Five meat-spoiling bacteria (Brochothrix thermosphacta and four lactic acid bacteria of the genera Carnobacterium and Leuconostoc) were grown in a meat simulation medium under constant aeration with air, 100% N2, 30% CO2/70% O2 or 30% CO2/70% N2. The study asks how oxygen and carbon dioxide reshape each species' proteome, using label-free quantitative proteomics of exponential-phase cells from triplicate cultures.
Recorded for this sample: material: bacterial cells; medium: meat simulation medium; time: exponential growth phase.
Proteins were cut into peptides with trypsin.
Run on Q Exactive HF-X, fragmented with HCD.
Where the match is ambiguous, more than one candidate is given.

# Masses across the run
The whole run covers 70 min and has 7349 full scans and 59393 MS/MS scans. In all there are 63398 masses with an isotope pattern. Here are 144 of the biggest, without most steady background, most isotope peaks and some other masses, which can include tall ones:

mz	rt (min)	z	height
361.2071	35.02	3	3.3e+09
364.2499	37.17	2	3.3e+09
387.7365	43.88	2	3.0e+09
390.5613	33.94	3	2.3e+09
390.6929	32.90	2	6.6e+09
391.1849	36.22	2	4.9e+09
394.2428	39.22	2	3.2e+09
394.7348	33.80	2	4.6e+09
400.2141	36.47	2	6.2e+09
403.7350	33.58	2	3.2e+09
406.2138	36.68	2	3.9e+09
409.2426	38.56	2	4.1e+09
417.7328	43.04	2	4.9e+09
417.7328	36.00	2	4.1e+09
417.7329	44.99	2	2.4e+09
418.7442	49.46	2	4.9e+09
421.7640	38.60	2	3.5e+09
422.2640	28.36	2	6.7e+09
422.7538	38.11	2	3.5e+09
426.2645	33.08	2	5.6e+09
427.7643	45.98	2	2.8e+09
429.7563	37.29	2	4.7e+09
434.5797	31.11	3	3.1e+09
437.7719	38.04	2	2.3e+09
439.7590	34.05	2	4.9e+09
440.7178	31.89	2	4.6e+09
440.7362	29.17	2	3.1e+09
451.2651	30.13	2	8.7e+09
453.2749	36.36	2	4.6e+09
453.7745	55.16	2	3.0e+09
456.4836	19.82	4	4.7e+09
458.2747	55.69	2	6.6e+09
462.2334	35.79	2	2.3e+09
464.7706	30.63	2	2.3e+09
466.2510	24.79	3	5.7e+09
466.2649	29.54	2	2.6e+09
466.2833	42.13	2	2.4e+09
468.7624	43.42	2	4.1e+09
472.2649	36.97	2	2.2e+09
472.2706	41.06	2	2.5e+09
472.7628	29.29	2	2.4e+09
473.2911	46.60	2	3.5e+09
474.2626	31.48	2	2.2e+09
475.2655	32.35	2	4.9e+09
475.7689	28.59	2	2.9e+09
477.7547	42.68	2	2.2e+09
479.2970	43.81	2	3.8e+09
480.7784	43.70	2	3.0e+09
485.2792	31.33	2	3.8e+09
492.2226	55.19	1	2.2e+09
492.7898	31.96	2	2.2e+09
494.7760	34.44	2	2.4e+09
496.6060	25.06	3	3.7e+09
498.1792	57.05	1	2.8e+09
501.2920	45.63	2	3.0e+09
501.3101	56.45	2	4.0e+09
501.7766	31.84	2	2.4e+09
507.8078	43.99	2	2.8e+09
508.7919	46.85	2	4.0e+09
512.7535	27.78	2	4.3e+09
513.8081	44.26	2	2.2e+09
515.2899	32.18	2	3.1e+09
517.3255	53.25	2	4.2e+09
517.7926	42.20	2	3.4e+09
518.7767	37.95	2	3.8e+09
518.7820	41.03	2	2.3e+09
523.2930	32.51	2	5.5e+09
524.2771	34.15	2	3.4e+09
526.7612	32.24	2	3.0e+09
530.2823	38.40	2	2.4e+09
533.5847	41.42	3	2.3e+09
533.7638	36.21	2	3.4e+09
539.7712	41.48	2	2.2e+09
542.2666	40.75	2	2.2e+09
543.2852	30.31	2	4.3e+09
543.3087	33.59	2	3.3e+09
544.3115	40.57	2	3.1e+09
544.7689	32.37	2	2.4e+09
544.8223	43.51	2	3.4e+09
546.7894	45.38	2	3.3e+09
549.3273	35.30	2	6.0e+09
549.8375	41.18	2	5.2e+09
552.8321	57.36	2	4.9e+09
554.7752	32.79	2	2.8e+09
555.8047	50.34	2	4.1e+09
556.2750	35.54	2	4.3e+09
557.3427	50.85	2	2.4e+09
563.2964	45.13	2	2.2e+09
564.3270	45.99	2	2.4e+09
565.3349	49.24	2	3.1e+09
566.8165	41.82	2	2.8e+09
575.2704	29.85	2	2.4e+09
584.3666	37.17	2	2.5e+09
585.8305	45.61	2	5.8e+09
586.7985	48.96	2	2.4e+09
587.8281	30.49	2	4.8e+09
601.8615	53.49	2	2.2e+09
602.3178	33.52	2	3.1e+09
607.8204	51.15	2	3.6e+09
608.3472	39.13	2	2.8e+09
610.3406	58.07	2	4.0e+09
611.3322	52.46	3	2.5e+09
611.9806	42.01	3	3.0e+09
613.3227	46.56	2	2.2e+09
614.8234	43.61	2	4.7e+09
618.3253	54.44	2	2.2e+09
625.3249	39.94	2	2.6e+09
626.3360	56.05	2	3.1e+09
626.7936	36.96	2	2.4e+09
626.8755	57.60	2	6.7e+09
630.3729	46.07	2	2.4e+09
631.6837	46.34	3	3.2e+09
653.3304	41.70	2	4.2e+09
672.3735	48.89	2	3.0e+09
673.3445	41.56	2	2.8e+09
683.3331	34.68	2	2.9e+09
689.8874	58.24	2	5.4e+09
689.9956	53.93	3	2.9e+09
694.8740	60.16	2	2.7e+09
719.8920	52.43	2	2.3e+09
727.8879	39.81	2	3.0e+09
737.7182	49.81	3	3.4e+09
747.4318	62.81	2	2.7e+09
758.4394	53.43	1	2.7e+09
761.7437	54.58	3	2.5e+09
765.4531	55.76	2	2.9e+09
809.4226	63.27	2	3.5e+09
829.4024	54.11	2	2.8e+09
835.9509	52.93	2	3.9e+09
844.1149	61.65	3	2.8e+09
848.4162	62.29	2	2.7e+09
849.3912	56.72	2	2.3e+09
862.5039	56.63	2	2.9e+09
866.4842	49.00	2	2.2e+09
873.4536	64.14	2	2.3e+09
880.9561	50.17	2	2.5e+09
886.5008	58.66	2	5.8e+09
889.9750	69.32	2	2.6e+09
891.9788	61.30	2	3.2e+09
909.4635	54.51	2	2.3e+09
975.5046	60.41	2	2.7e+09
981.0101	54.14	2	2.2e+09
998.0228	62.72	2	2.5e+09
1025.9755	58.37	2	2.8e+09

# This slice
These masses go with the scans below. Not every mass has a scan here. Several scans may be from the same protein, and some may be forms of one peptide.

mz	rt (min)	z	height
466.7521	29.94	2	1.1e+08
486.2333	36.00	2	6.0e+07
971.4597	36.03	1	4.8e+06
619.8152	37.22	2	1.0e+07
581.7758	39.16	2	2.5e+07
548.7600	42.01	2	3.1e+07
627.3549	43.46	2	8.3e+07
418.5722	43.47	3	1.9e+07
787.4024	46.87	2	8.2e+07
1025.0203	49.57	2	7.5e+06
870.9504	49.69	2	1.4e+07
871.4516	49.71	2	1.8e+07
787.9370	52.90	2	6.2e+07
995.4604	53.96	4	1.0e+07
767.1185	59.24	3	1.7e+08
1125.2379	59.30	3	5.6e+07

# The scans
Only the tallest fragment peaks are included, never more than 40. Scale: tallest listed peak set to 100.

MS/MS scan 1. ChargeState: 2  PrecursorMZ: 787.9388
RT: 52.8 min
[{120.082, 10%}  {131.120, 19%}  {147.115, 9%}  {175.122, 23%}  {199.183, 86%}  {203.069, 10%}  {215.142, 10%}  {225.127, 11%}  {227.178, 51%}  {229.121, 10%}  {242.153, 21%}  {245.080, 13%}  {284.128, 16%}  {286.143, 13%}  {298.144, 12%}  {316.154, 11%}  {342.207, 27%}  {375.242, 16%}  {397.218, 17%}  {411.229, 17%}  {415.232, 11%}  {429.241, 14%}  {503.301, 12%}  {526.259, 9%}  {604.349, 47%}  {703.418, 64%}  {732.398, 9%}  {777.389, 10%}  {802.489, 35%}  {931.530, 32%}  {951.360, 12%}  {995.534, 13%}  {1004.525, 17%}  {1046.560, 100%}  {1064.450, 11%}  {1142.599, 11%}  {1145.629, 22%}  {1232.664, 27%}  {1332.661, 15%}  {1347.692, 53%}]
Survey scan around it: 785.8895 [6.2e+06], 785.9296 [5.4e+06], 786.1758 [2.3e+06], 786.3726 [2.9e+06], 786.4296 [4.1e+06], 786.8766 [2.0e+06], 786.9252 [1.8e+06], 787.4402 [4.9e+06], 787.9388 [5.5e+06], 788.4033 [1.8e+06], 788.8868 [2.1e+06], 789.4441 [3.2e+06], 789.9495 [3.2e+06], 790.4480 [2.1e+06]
Likeliest peptide: ILDSVDEVVTQTVR with an M+1 precursor
Certainty: high, 99%
Source protein: Citrate lyase alpha chain (C122C_1672, A0ABP2B9P1)
Marked peaks:
175.12 y1
375.24 y3
503.30 y4
604.35 y5
703.42 y6
802.49 y7
931.53 y8
1046.56 y9
1145.63 y10
1232.66 y11
1347.69 y12
227.18 b2
342.21 b3
429.24 b4
411.23 b4-H2O
199.18 a2
203.07 internal DS
229.12 internal LD
245.08 internal DE
298.14 internal LDS-H2O
316.15 internal LDS

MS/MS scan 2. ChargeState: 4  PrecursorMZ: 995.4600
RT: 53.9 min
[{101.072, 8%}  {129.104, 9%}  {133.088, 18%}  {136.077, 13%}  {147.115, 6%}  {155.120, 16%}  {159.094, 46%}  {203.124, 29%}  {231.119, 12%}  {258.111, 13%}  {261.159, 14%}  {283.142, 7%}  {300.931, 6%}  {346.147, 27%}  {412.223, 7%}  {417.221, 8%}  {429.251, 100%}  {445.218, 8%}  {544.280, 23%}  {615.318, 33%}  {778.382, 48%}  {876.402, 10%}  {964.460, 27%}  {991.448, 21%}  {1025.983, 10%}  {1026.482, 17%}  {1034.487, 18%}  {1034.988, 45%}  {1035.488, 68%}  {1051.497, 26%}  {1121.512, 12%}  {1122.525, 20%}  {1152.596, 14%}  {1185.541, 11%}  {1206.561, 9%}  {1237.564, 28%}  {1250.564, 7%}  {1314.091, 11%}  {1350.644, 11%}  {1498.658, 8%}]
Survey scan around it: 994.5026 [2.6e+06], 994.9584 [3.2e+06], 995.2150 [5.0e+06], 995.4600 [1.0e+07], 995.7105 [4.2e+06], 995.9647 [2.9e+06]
Likeliest peptide: VMDVQDFDKGAAESMKDNPYQQEIDASWYADPANK with an M+2 precursor
Certainty: high, 98%
Source protein: Citrate lyase alpha chain (C122C_1672, A0ABP2B9P1)
Marked peaks:
147.12 y1
261.16 y2
429.25 y4
544.28 y5
615.32 y6
778.38 y7
964.46 y8
1051.50 y9
1237.56 y11
1350.64 y12
231.12 b2
346.15 b3
445.22 b4
1206.56 b11
991.45 b18^2
1121.51 b20^2
1185.54 b21^2
1314.09 b23^2
876.40 b23^3
129.10 y1-H2O
412.22 y4-NH3
1498.66 b27-NH3^2
203.12 a2
417.22 a4
258.11 internal QE
283.14 internal PAN
101.07 Imm-Q
136.08 Imm-Y
159.09 Imm-W

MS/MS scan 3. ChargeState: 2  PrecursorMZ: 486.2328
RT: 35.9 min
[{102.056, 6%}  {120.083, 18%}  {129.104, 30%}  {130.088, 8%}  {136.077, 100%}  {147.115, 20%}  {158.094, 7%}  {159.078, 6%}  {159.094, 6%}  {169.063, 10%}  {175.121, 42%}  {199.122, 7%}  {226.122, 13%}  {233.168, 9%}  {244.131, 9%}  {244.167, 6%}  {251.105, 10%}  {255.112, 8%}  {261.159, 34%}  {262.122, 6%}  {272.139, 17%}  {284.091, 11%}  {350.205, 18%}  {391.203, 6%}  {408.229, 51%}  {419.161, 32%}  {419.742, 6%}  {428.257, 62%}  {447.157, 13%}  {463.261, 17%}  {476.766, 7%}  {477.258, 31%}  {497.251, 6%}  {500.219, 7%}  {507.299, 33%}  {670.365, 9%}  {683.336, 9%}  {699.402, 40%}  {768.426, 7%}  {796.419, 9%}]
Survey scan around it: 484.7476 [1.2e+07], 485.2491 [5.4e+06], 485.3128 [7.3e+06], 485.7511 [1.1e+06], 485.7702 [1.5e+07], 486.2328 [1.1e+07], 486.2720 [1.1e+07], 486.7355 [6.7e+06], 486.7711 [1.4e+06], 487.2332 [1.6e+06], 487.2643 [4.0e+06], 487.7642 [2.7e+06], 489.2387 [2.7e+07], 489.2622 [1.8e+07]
Likeliest peptide: EGDYVFNK
Certainty: high, 99%
Source protein: Citrate lyase alpha chain (C122C_1672, A0ABP2B9P1)
Marked peaks:
147.12 y1
261.16 y2
408.23 y3
507.30 y4
670.37 y5
129.10 y1-H2O
130.09 y1-NH3
244.13 y2-NH3
391.20 y3-NH3
169.06 b2-H2O
284.09 b3-H2O
447.16 b4-H2O
102.06 a1
159.08 a2
262.12 internal FN
120.08 Imm-F
136.08 Imm-Y

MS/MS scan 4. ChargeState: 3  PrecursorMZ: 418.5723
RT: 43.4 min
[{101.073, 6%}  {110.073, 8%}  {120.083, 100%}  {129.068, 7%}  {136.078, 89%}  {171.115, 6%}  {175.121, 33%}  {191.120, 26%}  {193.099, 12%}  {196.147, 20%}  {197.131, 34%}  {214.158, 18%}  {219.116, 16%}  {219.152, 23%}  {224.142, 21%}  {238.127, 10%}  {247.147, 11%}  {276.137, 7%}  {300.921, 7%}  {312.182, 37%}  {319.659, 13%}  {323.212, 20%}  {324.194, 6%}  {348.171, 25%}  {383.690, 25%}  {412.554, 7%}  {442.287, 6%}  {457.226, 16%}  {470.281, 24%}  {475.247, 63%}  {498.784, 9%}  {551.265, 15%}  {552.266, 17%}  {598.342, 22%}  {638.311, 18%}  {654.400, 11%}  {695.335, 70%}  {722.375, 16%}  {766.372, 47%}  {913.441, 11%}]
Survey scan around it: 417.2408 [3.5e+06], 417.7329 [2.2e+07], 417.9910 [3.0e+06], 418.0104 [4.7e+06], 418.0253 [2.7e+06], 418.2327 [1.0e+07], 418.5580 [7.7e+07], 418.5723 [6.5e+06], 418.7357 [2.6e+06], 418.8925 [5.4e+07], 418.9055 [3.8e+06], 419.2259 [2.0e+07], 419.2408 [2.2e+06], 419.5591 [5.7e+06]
Likeliest peptide: GSLGDAVSHGILK
Certainty: low, 60%
Source protein: Citrate lyase alpha chain (C122C_1672, A0ABP2B9P1), if the peptide is right
Marked peaks:
654.40 y6
498.78 y10^2
110.07 Imm-H

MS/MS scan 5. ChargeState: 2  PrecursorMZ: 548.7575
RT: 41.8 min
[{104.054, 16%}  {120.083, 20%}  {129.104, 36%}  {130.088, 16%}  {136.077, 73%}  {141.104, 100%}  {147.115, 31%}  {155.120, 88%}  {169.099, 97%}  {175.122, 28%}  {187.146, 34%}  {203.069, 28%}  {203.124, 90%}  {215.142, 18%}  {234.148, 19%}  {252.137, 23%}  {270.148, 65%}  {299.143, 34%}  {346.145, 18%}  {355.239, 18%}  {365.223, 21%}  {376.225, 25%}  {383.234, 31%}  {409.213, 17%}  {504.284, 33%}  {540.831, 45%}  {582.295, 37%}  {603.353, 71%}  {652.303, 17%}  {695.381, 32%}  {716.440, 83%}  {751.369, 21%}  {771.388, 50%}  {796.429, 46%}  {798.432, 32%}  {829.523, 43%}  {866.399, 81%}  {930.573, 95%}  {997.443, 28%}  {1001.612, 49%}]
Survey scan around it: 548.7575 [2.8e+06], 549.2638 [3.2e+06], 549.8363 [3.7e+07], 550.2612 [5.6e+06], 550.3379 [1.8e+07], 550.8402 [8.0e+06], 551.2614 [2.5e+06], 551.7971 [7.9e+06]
Likeliest peptide: VMDVQDFDK
Certainty: high, 99%
Source protein: Citrate lyase alpha chain (C122C_1672, A0ABP2B9P1)
Marked peaks:
147.12 y1
409.21 y3
652.30 y5
751.37 y6
866.40 y7
997.44 y8
346.15 b3
129.10 y1-H2O
130.09 y1-NH3
203.12 a2
104.05 Imm-M
120.08 Imm-F

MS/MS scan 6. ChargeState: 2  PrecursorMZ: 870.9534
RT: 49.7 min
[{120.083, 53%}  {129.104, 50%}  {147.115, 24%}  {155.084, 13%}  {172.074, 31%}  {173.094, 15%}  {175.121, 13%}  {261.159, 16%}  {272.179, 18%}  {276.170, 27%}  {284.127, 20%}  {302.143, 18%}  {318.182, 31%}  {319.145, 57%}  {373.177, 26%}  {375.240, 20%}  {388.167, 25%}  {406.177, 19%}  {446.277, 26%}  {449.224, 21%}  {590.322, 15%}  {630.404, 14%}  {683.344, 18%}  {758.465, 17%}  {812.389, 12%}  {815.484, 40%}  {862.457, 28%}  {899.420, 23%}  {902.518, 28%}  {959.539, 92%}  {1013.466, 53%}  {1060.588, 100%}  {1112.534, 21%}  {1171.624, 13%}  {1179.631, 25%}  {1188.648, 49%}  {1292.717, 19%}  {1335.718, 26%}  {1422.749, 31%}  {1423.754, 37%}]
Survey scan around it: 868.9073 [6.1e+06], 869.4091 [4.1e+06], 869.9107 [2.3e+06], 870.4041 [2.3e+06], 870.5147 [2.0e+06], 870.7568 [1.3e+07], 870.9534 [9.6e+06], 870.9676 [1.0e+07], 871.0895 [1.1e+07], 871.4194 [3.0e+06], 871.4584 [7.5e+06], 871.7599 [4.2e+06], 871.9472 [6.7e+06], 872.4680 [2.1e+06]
Likeliest peptide: NGFSFQTGSGGAALAVTR
Certainty: fairly high, 90%
Source protein: Citrate lyase alpha chain (C122C_1672, A0ABP2B9P1)
Marked peaks:
175.12 y1
276.17 y2
375.24 y3
446.28 y4
630.40 y6
758.47 y8
815.48 y9
902.52 y10
959.54 y11
1060.59 y12
1188.65 y13
1335.72 y14
1422.75 y15
172.07 b2
319.15 b3
406.18 b4
1171.62 y13-NH3
388.17 b4-H2O
120.08 Imm-F
1423.75 y15 13C
Probable co-eluting peptide: ATEALSDGFKYDSLVNSESNTSFK/3 at m/z 870.75, with y1 147.12, b2 173.09, b4 373.18, y6 683.34, y7 812.39, y8 899.42, y9 1013.47, y10 1112.53

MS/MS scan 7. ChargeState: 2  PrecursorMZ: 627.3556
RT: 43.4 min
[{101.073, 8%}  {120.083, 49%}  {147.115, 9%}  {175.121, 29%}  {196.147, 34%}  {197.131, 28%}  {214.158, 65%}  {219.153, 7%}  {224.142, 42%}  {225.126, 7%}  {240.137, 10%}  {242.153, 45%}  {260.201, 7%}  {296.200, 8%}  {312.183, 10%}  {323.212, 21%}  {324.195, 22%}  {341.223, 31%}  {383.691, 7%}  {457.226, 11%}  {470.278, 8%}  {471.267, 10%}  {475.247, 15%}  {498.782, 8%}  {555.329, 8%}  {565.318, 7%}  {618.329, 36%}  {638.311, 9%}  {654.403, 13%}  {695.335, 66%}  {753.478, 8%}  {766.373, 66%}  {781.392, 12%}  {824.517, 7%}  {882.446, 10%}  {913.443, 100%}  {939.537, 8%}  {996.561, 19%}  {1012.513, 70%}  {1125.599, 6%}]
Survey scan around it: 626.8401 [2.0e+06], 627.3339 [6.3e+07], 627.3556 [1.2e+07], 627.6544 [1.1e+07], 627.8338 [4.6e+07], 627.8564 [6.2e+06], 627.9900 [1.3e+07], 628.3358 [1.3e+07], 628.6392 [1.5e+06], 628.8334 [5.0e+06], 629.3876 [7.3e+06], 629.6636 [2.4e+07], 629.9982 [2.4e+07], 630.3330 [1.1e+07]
Likeliest peptide: GSLGDAVSHGILK
Certainty: fairly high, 90%
Source protein: Citrate lyase alpha chain (C122C_1672, A0ABP2B9P1)
Marked peaks:
147.12 y1
260.20 y2
654.40 y6
753.48 y7
824.52 y8
939.54 y9
470.28 y9^2
996.56 y10
498.78 y10^2
555.33 y11^2
240.14 b3-H2O
Probable co-eluting peptide: QLVFAGYYHR/2 at m/z 627.33, with y1 175.12, b2 242.15, y2 312.18, b3 341.22, y3 475.25, y4 638.31, y5 695.34, y6 766.37, y7 913.44, y8 1012.51, y9 1125.60

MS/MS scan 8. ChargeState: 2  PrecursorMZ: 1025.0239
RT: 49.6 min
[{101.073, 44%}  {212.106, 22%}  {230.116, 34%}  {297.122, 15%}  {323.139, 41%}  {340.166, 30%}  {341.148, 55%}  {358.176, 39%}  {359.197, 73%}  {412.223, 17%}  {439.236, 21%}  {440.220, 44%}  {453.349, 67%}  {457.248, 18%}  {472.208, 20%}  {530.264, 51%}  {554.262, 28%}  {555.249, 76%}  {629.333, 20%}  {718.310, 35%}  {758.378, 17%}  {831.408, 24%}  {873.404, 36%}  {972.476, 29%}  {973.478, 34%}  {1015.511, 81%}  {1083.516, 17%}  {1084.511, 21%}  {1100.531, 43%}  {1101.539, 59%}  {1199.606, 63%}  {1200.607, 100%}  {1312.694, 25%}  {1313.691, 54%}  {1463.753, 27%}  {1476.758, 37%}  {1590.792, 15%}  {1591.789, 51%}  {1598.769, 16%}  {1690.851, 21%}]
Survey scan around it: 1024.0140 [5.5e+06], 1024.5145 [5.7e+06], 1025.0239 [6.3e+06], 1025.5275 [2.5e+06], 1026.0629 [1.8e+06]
Likeliest peptide: QTQVDYIVQVDEVGNPDK with an M+2 precursor
Certainty: high, 99%
Source protein: Citrate lyase alpha chain (C122C_1672, A0ABP2B9P1)
Marked peaks:
359.20 y3
530.26 y5
629.33 y6
758.38 y7
873.40 y8
972.48 y9
1100.53 y10
1199.61 y11
1312.69 y12
1590.79 y14
230.12 b2
358.18 b3
457.25 b4
1083.52 y10-NH3
212.11 b2-H2O
340.17 b3-H2O
341.15 b3-NH3
439.24 b4-H2O
440.22 b4-NH3
554.26 b5-H2O
555.25 b5-NH3
718.31 b6-NH3
101.07 a1
1015.51 precursor-NH3^2
472.21 internal QVDE
973.48 y9 13C
1084.51 y10-NH3 13C
1101.54 y10 13C
1200.61 y11 13C
1313.69 y12 13C
1591.79 y14 13C

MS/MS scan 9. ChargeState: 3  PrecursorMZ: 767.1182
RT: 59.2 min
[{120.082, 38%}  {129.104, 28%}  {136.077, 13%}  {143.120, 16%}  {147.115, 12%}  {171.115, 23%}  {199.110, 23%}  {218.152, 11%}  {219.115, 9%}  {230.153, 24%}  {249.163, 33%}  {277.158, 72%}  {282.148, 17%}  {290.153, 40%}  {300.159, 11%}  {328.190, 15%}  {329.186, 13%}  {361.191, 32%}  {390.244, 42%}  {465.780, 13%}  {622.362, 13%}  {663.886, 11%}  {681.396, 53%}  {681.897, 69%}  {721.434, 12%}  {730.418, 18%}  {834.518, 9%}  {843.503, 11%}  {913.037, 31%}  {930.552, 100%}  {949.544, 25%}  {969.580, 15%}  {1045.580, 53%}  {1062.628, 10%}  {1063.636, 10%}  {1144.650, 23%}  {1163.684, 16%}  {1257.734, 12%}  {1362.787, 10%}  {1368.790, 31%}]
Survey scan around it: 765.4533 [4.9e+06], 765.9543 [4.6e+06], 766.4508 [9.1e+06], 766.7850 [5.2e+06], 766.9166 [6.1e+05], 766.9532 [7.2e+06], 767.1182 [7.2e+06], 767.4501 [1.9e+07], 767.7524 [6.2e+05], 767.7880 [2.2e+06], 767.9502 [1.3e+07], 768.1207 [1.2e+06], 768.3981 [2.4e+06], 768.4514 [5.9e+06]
Likeliest peptide: AAFALGGITKPTVDLLNEGLVAK with an M+1 precursor
Certainty: fairly high, 90%
Source protein: Citrate lyase alpha chain (C122C_1672, A0ABP2B9P1)
Marked peaks:
147.12 y1
218.15 y2
730.42 y7
843.50 y8
1368.79 y13
913.04 y18^2
969.58 y19^2
290.15 b3
361.19 b4
930.55 b10
465.78 b10^2
129.10 y1-H2O
282.15 internal EGL-H2O
300.16 internal EGL
328.19 internal VDL
329.19 internal GGIT
120.08 Imm-F

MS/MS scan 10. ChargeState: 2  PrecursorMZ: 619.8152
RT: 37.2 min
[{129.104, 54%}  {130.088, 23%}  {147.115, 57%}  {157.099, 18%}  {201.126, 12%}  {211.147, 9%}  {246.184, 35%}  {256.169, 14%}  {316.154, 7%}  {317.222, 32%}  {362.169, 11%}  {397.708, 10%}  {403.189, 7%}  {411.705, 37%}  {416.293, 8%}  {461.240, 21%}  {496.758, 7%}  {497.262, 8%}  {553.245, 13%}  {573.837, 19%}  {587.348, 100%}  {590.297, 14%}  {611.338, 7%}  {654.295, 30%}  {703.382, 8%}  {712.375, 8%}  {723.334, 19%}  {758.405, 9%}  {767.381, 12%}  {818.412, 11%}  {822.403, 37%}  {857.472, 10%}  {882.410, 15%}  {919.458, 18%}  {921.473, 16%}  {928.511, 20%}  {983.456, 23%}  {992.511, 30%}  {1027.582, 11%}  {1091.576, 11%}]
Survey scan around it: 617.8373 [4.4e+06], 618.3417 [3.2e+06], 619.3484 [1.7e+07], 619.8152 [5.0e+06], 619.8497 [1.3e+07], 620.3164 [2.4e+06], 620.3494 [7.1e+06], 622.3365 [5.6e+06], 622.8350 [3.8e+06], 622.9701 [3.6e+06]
Likeliest peptide: GVVTDITSSGM(ox)R
Certainty: high, 99%
Source protein: Citrate lyase alpha chain (C122C_1672, A0ABP2B9P1)
Marked peaks:
553.25 y5
654.30 y6
767.38 y7
882.41 y8
983.46 y9
157.10 b2
256.17 b3
590.30 y6-CH4SO
703.38 y7-CH4SO
818.41 y8-CH4SO
919.46 y9-CH4SO
129.10 a2
316.15 internal VTD
Probable co-eluting peptide: M(ox)RGTFNVVAVK/2 at m/z 619.35, with y1 147.12, y2 246.18, y3 317.22, y4 416.29, b6 723.33, b7 822.40, b8 921.47, b9 992.51, b10 1091.58

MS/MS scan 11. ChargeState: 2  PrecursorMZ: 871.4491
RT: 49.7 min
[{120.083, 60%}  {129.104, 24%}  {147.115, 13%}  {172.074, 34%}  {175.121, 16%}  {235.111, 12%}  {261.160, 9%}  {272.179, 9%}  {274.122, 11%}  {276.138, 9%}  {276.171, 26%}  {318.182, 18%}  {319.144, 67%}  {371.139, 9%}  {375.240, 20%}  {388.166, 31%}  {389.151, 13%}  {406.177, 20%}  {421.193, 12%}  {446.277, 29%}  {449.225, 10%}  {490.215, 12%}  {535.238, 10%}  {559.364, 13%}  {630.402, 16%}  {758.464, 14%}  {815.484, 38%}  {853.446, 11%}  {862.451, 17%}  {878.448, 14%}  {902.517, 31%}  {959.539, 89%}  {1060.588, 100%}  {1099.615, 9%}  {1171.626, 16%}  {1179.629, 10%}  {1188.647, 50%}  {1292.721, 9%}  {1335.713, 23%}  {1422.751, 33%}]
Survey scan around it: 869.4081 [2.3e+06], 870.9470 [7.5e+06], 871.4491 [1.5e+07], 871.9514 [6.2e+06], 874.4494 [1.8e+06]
Likeliest peptide: NGFSFQTGSGGAALAVTR with an M+1 precursor
Certainty: high, 99%
Source protein: Citrate lyase alpha chain (C122C_1672, A0ABP2B9P1)
Marked peaks:
175.12 y1
276.17 y2
375.24 y3
446.28 y4
559.36 y5
630.40 y6
758.46 y8
815.48 y9
902.52 y10
959.54 y11
1060.59 y12
1188.65 y13
1335.71 y14
1422.75 y15
172.07 b2
319.14 b3
406.18 b4
1171.63 y13-NH3
388.17 b4-H2O
389.15 b4-NH3
535.24 b5-H2O
235.11 internal FS
276.14 internal FQ
120.08 Imm-F

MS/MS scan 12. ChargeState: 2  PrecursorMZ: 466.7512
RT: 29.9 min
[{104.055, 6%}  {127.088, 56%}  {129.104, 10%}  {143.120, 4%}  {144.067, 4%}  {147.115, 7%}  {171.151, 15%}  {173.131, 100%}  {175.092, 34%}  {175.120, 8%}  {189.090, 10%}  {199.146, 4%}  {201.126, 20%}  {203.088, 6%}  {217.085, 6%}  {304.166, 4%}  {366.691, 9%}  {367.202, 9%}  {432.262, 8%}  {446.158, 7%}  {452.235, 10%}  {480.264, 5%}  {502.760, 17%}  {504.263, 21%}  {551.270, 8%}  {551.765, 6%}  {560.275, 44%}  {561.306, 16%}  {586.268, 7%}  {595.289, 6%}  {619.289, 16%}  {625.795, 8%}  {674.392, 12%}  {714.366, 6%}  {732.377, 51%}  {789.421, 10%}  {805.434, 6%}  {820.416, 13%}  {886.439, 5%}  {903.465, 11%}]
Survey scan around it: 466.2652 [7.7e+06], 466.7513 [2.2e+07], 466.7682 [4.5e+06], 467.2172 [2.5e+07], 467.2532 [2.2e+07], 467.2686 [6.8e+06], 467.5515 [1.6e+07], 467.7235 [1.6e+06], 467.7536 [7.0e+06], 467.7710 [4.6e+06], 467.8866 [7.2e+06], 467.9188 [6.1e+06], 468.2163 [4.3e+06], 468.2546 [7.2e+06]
Likeliest peptide: SIIDHGYK
Certainty: high, 99%
Source protein: Citrate lyase alpha chain (C122C_1672, A0ABP2B9P1)
Marked peaks:
147.12 y1
367.20 y3
504.26 y4
619.29 y5
732.38 y6
366.69 y6^2
201.13 b2
129.10 y1-H2O
714.37 y6-H2O
173.13 a2

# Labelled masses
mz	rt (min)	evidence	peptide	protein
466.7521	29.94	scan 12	SIIDHGYK	Citrate lyase alpha chain (A0ABP2B9P1)
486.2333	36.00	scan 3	EGDYVFNK	Citrate lyase alpha chain (A0ABP2B9P1)
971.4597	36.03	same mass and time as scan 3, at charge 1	EGDYVFNK	Citrate lyase alpha chain (A0ABP2B9P1)
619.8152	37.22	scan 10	GVVTDITSSGM(ox)R	Citrate lyase alpha chain (A0ABP2B9P1)
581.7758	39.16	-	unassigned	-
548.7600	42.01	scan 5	VMDVQDFDK	Citrate lyase alpha chain (A0ABP2B9P1)
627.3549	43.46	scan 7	GSLGDAVSHGILK	Citrate lyase alpha chain (A0ABP2B9P1)
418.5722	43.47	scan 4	GSLGDAVSHGILK (uncertain)	Citrate lyase alpha chain (A0ABP2B9P1), if the peptide is right
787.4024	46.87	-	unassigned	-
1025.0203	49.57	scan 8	QTQVDYIVQVDEVGNPDK with an M+2 precursor	Citrate lyase alpha chain (A0ABP2B9P1)
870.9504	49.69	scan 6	NGFSFQTGSGGAALAVTR	Citrate lyase alpha chain (A0ABP2B9P1)
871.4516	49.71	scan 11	NGFSFQTGSGGAALAVTR with an M+1 precursor	Citrate lyase alpha chain (A0ABP2B9P1)
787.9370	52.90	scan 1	ILDSVDEVVTQTVR with an M+1 precursor	Citrate lyase alpha chain (A0ABP2B9P1)
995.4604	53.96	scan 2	VMDVQDFDKGAAESMKDNPYQQEIDASWYADPANK with an M+2 precursor	Citrate lyase alpha chain (A0ABP2B9P1)
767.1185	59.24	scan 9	AAFALGGITKPTVDLLNEGLVAK with an M+1 precursor	Citrate lyase alpha chain (A0ABP2B9P1)
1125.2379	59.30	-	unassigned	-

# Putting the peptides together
- Scans 1, 2, 3, 5, 6, 7, 8, 9, 10, 11 and 12: 10 peptides of Citrate lyase alpha chain (C122C_1672, A0ABP2B9P1). These scans cover residues 48-61, 74-81, 85-92, 116-140, 222-239, 272-289 and 302-359 of its 511 residues. Scan 4 may belong here too.